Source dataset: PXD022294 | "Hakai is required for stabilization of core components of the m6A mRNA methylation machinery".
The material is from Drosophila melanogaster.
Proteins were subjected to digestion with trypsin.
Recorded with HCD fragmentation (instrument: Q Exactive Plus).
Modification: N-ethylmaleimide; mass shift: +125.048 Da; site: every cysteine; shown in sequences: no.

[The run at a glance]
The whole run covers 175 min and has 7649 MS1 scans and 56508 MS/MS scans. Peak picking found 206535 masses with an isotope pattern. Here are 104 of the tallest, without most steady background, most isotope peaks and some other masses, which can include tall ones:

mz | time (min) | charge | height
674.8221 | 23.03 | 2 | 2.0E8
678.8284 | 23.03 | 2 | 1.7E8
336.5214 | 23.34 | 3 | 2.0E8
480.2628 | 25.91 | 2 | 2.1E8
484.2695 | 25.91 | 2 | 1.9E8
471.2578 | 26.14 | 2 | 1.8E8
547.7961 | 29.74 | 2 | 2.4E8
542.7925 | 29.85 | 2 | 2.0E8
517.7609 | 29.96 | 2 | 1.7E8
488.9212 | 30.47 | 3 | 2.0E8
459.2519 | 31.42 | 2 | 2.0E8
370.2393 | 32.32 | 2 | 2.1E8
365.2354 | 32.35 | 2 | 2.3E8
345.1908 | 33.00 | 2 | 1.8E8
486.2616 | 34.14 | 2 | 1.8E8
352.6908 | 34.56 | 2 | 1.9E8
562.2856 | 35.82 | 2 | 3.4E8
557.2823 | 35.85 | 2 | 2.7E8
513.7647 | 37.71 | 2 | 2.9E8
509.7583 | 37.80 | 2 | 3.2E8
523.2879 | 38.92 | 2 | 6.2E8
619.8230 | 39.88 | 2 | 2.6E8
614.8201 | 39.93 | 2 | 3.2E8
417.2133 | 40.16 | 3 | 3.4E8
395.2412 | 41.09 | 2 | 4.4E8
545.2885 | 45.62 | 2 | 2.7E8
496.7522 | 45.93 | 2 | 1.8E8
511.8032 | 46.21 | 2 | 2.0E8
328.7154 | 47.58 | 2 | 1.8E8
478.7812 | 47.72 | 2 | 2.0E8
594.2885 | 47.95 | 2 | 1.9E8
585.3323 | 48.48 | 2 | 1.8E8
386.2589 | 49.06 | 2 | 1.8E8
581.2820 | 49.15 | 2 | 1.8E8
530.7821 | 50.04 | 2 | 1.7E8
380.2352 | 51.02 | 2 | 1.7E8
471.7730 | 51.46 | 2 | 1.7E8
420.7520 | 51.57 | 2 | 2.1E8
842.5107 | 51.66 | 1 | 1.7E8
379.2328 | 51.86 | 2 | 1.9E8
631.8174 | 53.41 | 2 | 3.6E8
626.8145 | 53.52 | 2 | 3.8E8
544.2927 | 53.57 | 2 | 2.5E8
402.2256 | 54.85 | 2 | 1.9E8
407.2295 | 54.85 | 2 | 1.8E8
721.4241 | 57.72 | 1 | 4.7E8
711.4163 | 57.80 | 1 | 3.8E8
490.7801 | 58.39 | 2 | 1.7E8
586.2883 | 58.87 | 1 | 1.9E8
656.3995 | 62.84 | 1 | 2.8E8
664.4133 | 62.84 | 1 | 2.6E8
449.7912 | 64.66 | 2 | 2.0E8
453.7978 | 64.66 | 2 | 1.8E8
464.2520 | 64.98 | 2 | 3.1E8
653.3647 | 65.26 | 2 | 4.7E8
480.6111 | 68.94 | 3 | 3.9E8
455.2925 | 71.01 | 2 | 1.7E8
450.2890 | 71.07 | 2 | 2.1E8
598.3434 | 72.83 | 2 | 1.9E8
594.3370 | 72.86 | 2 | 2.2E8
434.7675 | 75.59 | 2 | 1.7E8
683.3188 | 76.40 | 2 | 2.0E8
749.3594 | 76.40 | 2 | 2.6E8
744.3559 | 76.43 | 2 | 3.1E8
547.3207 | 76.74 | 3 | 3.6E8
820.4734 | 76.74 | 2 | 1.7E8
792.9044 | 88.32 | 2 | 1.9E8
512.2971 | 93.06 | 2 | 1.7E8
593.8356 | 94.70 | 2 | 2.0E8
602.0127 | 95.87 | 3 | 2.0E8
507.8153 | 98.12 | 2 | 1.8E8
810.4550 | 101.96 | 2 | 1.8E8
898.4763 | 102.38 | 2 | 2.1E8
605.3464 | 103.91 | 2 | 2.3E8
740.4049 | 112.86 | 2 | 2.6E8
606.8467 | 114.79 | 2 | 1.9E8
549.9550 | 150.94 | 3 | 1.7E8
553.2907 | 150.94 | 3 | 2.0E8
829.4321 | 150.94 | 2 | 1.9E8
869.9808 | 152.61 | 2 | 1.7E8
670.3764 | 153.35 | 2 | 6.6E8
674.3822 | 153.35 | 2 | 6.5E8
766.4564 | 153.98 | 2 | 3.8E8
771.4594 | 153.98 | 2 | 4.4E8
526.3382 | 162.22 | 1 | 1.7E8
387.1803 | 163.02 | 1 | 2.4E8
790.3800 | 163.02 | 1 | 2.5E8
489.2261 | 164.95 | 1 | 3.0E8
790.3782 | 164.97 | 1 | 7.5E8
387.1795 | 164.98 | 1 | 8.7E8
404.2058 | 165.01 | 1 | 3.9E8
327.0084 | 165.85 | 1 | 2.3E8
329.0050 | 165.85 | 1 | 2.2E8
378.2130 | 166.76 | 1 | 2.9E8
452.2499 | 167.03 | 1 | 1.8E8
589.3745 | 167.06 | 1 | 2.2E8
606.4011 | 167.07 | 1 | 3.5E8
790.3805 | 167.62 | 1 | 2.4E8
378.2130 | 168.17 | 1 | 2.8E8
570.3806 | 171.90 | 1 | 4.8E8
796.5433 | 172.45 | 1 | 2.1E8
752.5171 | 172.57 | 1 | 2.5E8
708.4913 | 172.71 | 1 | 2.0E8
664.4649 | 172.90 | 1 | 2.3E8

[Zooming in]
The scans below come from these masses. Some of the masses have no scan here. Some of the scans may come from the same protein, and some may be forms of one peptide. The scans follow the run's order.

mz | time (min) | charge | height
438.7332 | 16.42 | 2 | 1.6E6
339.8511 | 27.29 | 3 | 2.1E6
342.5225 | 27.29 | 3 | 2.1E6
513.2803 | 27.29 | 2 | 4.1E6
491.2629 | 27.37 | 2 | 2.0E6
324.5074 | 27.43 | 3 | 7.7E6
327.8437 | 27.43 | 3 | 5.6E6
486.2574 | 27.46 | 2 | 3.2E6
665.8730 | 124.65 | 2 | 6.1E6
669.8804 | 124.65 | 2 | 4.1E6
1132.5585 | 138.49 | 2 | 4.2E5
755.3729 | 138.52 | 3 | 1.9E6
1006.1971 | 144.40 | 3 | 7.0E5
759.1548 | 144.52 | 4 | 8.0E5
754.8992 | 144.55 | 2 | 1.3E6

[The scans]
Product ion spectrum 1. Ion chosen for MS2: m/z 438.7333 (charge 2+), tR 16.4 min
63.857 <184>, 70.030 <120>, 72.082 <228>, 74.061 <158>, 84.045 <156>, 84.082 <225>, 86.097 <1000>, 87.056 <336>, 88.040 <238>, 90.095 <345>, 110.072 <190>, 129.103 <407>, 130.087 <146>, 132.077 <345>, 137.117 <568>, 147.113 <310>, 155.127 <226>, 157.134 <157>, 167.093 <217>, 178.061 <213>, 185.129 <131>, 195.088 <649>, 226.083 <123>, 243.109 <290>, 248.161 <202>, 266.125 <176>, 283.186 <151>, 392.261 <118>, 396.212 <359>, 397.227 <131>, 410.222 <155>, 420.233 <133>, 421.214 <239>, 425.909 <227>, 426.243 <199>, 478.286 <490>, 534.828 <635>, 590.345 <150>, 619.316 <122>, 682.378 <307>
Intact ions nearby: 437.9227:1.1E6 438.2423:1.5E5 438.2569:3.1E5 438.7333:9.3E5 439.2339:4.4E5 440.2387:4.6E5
Assignment: GHAYSITK
Certainty: near certain, 99%
Close rivals: none
Source protein: Calpain-A (CalpA, Q11002) (or a close relative)
Marked peaks:
y1 147.113
y2 248.161
y6 682.378
y7 2+ 410.222
b2 195.088
b3 266.125
y1-H2O 129.103
y1-NH3 130.087
a2 167.093
T immonium 74.061
K-NH3 immonium 84.082
L/I immonium 86.097
H immonium 110.072

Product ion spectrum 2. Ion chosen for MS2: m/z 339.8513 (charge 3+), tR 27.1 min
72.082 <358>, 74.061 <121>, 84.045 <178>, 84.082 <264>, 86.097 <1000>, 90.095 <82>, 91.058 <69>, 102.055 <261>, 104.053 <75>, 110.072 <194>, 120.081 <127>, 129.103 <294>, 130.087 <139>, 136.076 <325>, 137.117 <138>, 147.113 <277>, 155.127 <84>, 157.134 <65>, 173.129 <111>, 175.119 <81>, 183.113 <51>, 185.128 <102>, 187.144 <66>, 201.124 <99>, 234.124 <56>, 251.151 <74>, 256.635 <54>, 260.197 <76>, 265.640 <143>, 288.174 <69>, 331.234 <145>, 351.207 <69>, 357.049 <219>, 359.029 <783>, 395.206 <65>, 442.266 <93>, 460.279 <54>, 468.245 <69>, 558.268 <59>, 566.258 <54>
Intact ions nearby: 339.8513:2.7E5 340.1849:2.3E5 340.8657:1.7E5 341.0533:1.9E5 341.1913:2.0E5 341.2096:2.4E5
Assignment: LHGSYEALK
Certainty: near certain, 99%
Close rivals: none
Source protein: Calpain-A (CalpA, Q11002) (or a close relative)
Marked peaks:
y1 147.113
y1 2+ 74.061
y2 260.197
y3 331.234
y4 460.279
b2 251.151
b4 395.206
b5 558.268
y1-H2O 129.103
y1-NH3 130.087
y4-H2O 442.266
E-H2O immonium 84.045
K-NH3 immonium 84.082
L/I immonium 86.097
E immonium 102.055
H immonium 110.072
Y immonium 136.076

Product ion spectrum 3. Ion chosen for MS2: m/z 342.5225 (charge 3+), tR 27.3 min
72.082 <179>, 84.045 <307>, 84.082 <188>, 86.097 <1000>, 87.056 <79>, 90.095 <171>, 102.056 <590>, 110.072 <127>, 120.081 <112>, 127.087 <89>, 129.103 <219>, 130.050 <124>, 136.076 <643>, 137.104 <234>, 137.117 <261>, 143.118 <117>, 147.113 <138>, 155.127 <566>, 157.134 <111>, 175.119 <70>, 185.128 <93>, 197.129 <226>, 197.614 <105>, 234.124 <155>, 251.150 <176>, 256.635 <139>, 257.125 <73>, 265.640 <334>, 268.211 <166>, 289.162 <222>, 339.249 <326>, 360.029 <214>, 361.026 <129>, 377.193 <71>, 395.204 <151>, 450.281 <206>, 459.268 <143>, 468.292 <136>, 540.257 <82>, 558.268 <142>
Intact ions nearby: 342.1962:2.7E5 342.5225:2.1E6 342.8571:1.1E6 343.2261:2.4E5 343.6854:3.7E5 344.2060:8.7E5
Against scan 2, the neutral mass is about 8.01 Da heavier. Recurring here: that scan's b2, b4 and b5. Moved by the same mass: scan 2's y1 to 155.127, y2 to 268.211, y3 to 339.249, y4 to 468.292.
Assignment: LHGSYEALK(+8)
Certainty: near certain, 99%
Close rivals: none
Source protein: Calpain-A (CalpA, Q11002) (or a close relative)
Marked peaks:
y1 155.127
y2 268.211
y3 339.249
y4 468.292
b2 251.150
b4 395.204
b5 558.268
y1-H2O 137.117
y4-H2O 450.281
b4-H2O 377.193
b5-H2O 540.257
internal AL-CO 157.134
internal AL 185.128
E-H2O immonium 84.045
L/I immonium 86.097
E immonium 102.056
H immonium 110.072
Y immonium 136.076

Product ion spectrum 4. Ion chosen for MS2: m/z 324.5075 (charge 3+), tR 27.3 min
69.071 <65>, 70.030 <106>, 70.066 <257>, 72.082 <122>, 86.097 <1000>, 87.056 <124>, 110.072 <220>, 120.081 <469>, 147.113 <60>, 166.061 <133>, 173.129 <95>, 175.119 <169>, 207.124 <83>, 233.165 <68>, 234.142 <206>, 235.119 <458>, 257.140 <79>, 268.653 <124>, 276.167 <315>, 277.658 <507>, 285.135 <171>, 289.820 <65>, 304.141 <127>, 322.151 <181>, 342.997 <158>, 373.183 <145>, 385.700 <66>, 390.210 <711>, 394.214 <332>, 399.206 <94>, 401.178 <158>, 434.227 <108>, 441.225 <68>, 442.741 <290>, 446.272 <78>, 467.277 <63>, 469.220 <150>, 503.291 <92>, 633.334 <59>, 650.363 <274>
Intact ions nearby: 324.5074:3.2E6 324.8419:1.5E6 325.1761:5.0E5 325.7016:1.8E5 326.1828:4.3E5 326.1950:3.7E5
Assignment: SPHFINTR
Certainty: near certain, 99%
Close rivals: none
Source protein: Calpain-A (CalpA, Q11002) (or a close relative)
Marked peaks:
y1 175.119
y2 276.167
y3 390.210
y4 503.291
y5 650.363
y6 2+ 394.214
y7 2+ 442.741
b3 322.151
b4 469.220
y3-NH3 373.183
y5-NH3 633.334
y6-NH3 2+ 385.700
y7-NH3 2+ 434.227
b3-H2O 304.141
a4 441.225
internal PH-CO 207.124
internal PH 235.119
internal HF-CO 257.140
internal HF 285.135
P immonium 70.066
L/I immonium 86.097
N immonium 87.056
H immonium 110.072
F immonium 120.081

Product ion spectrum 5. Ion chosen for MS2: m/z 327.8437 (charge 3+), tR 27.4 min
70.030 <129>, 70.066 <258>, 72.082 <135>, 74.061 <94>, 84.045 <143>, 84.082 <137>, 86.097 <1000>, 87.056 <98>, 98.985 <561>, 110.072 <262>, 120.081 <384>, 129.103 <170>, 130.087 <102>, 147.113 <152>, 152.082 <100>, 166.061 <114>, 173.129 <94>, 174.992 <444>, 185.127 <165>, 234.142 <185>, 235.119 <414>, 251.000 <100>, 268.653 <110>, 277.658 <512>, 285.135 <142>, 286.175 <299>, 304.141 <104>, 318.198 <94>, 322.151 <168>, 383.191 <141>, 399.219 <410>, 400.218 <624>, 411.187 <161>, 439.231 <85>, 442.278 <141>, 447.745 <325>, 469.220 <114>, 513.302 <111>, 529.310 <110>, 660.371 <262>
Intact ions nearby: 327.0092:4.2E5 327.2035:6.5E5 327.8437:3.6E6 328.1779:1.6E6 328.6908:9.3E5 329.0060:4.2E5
Against scan 4, this peptide measures about 10.01 Da heavier. Shared peaks include scan 4's b3 and b4. Shifted by that mass: scan 4's y1 to 185.127, y2 to 286.175, y3 to 400.218, y4 to 513.302, y5 to 660.371.
Assignment: SPHFINTR(+10)
Certainty: near certain, 99%
Close rivals: none
Source protein: Calpain-A (CalpA, Q11002) (or a close relative)
Marked peaks:
y1 185.127
y2 286.175
y3 400.218
y4 513.302
y5 660.371
y6 2+ 399.219
y7 2+ 447.745
b3 322.151
b4 469.220
y3-NH3 383.191
y7-NH3 2+ 439.231
b3-H2O 304.141
internal PH 235.119
internal HF 285.135
P immonium 70.066
T immonium 74.061
L/I immonium 86.097
N immonium 87.056
H immonium 110.072
F immonium 120.081

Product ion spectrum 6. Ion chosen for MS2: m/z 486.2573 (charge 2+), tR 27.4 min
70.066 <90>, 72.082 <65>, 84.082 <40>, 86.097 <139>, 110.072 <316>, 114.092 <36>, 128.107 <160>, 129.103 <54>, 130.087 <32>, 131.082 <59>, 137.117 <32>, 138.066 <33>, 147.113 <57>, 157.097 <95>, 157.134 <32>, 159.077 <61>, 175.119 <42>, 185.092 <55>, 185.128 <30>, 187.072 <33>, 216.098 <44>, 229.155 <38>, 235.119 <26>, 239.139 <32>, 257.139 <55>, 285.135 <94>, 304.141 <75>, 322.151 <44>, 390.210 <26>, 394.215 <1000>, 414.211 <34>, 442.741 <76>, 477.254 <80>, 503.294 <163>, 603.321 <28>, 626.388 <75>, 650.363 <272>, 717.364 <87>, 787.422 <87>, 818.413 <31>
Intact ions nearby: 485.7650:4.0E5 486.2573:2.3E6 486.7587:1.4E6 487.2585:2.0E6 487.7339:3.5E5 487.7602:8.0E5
The same neutral mass as scan 4, in a different charge state and at about the same time. Recurring here: that scan's b3, y1, y3, y4, y5, y6 2+ and y7 2+.
Assignment: SPHFINTR
Certainty: near certain, 99%
Close rivals: none
Source protein: Calpain-A (CalpA, Q11002) (or a close relative)
Marked peaks:
y1 175.119
y3 390.210
y4 503.294
y5 650.363
y6 787.422
y6 2+ 394.215
y7 2+ 442.741
b2 185.092
b3 322.151
b3-H2O 304.141
a2 157.097
parent-H2O 2+ 477.254
internal NT 216.098
internal PH 235.119
internal HF-CO 257.139
internal HF 285.135
P immonium 70.066
L/I immonium 86.097
H immonium 110.072

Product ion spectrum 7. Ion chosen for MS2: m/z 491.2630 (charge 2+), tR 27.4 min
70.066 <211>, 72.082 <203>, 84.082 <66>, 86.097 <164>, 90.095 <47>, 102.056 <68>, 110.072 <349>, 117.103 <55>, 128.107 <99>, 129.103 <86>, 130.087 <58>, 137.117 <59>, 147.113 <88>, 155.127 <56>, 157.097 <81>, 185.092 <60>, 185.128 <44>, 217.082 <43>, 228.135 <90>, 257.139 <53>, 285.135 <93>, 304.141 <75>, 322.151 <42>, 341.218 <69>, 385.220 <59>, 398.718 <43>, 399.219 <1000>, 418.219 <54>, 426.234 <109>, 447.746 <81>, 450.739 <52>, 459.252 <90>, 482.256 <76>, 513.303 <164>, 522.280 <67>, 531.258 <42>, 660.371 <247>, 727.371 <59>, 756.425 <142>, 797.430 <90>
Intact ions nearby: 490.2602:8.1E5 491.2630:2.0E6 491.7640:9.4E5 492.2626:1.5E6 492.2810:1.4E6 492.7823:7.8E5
Same neutral mass as scan 5, in a different charge state and at about the same time. Shared peaks include that scan's b3, y1, y4, y5, y6 2+ and y7 2+.
Assignment: SPHFINTR(+10)
Certainty: near certain, 99%
Close rivals: none
Source protein: Calpain-A (CalpA, Q11002) (or a close relative)
Marked peaks:
y1 185.128
y4 513.303
y5 660.371
y6 797.430
y6 2+ 399.219
y7 2+ 447.746
b2 185.092
b3 322.151
b3-H2O 304.141
a2 157.097
parent-H2O 2+ 482.256
internal IN 228.135
internal HF-CO 257.139
internal HF 285.135
P immonium 70.066
L/I immonium 86.097
H immonium 110.072

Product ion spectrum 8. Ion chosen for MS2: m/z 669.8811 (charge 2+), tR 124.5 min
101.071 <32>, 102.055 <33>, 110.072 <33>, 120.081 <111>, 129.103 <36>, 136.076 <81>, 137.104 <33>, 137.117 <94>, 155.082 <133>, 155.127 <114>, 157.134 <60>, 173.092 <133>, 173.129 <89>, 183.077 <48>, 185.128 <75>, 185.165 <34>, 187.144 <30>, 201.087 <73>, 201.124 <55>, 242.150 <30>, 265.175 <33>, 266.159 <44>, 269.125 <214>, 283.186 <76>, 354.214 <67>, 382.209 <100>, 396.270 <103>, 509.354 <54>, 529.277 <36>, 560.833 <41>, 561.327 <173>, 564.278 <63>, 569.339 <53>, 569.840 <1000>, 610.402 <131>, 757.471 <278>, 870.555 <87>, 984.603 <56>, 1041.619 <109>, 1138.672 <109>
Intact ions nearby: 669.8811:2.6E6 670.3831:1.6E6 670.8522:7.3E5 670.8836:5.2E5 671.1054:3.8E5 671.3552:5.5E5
Assignment: EAPGNLFTILQK(+8)
Certainty: near certain, 99%
Close rivals: none
Source protein: Calpain-A (CalpA, Q11002)
Marked peaks:
y1 155.127
y2 283.186
y3 396.270
y4 509.354
y5 610.402
y6 757.471
y7 870.555
y8 984.603
y9 1041.619
y10 1138.672
y10 2+ 569.840
b2 201.087
y1-H2O 137.117
y2-H2O 265.175
y2-NH3 266.159
y10-H2O 2+ 560.833
y10-NH3 2+ 561.327
b2-H2O 183.077
b6-H2O 564.278
a1 102.055
a2 173.092
internal PG 155.082
internal LQ 242.150
internal PGN 269.125
internal PGNL 382.209
internal PGNLF 529.277
Q immonium 101.071
F immonium 120.081

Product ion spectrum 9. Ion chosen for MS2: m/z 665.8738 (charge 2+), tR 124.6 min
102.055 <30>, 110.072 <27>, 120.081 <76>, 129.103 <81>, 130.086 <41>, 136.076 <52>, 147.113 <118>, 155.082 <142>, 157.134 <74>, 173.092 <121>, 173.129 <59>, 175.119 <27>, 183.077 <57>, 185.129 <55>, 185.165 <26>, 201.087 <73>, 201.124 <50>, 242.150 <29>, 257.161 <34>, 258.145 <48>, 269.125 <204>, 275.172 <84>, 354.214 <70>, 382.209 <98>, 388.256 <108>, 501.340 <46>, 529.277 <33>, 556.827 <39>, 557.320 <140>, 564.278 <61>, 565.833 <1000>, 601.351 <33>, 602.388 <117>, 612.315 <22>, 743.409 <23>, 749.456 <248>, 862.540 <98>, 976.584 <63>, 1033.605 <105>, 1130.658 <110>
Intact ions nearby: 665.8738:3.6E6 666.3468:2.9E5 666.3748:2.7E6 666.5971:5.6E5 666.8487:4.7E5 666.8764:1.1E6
Compared with scan 8, this peptide measures about 8.01 Da lighter. Recurring here: scan 8's b2. Moved by the same mass: that scan's y1 to 147.113, y2 to 275.172, y3 to 388.256, y4 to 501.340, y5 to 602.388.
Assignment: EAPGNLFTILQK
Certainty: near certain, 99%
Close rivals: none
Source protein: Calpain-A (CalpA, Q11002)
Marked peaks:
y1 147.113
y2 275.172
y3 388.256
y4 501.340
y5 602.388
y6 749.456
y7 862.540
y8 976.584
y9 1033.605
y10 1130.658
y10 2+ 565.833
y11 2+ 601.351
b2 201.087
y1-H2O 129.103
y1-NH3 130.086
y2-H2O 257.161
y2-NH3 258.145
y10-H2O 2+ 556.827
y10-NH3 2+ 557.320
b2-H2O 183.077
b6-H2O 564.278
a1 102.055
a2 173.092
internal PG 155.082
internal LQ 242.150
internal PGN 269.125
internal PGNL 382.209
internal PGNLF 529.277
F immonium 120.081

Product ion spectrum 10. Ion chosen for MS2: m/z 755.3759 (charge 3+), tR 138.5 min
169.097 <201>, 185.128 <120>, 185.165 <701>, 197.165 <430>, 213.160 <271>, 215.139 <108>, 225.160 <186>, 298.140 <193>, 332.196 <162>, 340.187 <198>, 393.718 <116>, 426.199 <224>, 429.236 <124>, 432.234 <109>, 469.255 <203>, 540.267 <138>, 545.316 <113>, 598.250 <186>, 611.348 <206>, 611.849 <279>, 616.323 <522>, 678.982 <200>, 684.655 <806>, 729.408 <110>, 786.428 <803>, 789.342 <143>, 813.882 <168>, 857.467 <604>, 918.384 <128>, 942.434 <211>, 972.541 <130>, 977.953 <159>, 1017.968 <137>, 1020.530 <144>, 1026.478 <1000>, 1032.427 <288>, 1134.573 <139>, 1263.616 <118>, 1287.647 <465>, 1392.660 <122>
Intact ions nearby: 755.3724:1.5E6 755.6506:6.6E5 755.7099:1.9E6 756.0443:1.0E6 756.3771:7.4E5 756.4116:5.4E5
Assignment: VIPAEQSFEENYAGIFHFR(+10)
Certainty: near certain, 99%
Close rivals: none
Source protein: Calpain-A (CalpA, Q11002)
Marked peaks:
y1 185.128
y2 332.196
y3 469.255
y4 616.323
y5 729.408
y6 786.428
y6 2+ 393.718
y7 857.467
y7 2+ 429.236
y8 1020.530
y9 1134.573
y10 1263.616
y11 1392.660
y13 2+ 813.882
y15 2+ 942.434
y16 2+ 977.953
y17 2+ 1026.478
y17 3+ 684.655
b2 213.160
y17-NH3 2+ 1017.968
a2 185.165
internal PA 169.097
internal PAE 298.140
internal PAEQ 426.199

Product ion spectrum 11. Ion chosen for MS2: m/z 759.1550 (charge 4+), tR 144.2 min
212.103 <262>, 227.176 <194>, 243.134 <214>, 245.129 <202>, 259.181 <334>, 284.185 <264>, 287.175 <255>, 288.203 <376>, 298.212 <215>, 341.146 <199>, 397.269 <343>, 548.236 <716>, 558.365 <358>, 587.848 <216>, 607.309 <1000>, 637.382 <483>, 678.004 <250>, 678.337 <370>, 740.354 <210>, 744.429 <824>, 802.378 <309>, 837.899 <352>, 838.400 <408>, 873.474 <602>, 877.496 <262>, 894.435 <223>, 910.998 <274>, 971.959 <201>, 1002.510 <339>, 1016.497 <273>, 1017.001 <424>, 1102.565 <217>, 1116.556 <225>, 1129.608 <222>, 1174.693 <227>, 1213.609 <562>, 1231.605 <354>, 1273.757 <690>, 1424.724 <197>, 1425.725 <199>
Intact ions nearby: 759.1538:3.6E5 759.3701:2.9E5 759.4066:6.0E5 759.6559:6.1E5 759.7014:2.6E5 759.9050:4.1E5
Assignment: FK(+8)LPPGHYLIVPSTFDPNEEGEFIIR(+10)
Certainty: very likely, 90%
Close rivals: none
Source protein: Calpain-A (CalpA, Q11002) (or a close relative)
Marked peaks:
y2 298.212
y4 558.365
y6 744.429
y7 873.474
y8 1002.510
y9 1116.556
y10 1213.609
y10 2+ 607.309
b2 284.185
b3 397.269
b10 1174.693
b10 2+ 587.848
b11 1273.757
b11 2+ 637.382
b16 2+ 910.998
internal PN 212.103
internal LI 227.176
internal PNE 341.146
internal PSTFD 548.236

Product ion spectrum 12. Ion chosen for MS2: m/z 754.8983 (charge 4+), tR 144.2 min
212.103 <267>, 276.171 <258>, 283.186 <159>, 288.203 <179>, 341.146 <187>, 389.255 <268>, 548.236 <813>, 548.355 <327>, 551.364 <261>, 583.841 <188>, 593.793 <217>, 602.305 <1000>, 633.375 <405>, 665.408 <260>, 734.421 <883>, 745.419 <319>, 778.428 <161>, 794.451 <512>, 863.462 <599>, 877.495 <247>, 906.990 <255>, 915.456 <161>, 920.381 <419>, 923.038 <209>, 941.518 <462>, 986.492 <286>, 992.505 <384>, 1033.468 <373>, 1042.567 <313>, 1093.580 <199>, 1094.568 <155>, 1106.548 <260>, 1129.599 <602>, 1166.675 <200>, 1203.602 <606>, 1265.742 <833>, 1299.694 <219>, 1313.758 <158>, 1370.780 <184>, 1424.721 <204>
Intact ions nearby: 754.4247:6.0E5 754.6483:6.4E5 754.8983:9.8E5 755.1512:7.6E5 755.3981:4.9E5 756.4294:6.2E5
Assignment: FKLPPGHYLIVPSTFDPNEEGEFIIR picked at isotope +1
Certainty: very likely, 90%
Close rivals: none
Source protein: Calpain-A (CalpA, Q11002) (or a close relative)
Marked peaks:
y2 288.203
y4 548.355
y6 734.421
y7 863.462
y8 992.505
y9 1106.548
y10 1203.602
y10 2+ 602.305
b2 276.171
b3 389.255
b10 1166.675
b10 2+ 583.841
b11 1265.742
b11 2+ 633.375
b16 2+ 906.990
y10-NH3 2+ 593.793
internal PN 212.103
internal PNE 341.146
internal PSTFD 548.236

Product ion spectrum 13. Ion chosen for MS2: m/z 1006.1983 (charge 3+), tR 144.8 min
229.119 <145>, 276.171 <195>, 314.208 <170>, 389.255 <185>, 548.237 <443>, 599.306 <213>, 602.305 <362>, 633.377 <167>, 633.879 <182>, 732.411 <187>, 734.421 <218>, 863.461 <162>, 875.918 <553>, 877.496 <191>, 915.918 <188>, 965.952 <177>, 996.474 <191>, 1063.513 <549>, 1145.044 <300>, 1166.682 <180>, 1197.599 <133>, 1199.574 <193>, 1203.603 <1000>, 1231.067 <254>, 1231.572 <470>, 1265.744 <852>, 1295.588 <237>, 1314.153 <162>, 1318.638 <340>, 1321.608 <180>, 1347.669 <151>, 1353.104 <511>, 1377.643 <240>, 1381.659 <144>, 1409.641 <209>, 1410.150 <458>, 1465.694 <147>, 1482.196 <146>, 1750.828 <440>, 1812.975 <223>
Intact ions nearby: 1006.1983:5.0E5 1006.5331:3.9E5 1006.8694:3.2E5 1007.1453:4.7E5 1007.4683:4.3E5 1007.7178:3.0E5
Assignment: FKLPPGHYLIVPSTFDPNEEGEFIIR picked at isotope +1
Certainty: very likely, 90%
Close rivals: none
Source protein: Calpain-A (CalpA, Q11002) (or a close relative)
Marked peaks:
y6 734.421
y7 863.461
y10 1203.603
y10 2+ 602.305
y11 1318.638
y12 1465.694
y15 1750.828
y15 2+ 875.918
y23 2+ 1314.153
b2 276.171
b3 389.255
b10 1166.682
b11 1265.744
b11 2+ 633.377
b16 1812.975
internal PSTFD 548.237
b11 2+ isotope 633.879

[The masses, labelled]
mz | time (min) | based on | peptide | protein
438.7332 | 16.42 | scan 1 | GHAYSITK | CalpA (or a close relative)
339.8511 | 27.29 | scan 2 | LHGSYEALK | CalpA (or a close relative)
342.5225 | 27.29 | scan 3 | LHGSYEALK(+8) | CalpA (or a close relative)
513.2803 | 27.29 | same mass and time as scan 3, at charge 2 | LHGSYEALK(+8) | CalpA (or a close relative)
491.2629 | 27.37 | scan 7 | SPHFINTR(+10) | CalpA (or a close relative)
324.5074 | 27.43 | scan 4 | SPHFINTR | CalpA (or a close relative)
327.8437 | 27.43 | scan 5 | SPHFINTR(+10) | CalpA (or a close relative)
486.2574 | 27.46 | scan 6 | SPHFINTR | CalpA (or a close relative)
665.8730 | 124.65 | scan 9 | EAPGNLFTILQK | CalpA
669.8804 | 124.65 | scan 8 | EAPGNLFTILQK(+8) | CalpA
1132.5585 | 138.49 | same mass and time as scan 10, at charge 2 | VIPAEQSFEENYAGIFHFR(+10) | CalpA
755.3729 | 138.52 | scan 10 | VIPAEQSFEENYAGIFHFR(+10) | CalpA
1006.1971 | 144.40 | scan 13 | FKLPPGHYLIVPSTFDPNEEGEFIIR picked at isotope +1 | CalpA (or a close relative)
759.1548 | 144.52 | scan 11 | FK(+8)LPPGHYLIVPSTFDPNEEGEFIIR(+10) | CalpA (or a close relative)
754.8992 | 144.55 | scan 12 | FKLPPGHYLIVPSTFDPNEEGEFIIR picked at isotope +1 | CalpA (or a close relative)

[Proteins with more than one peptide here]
- Scans 1, 2, 3, 4, 5, 6, 7, 8, 9, 10, 11, 12 and 13: 6 peptides of Calpain-A (CalpA, Q11002). These scans cover residues 162-180, 226-234, 257-268, 298-305, 505-512 and 518-543 of its 828 residues. 4 of the peptides could also come from a close relative.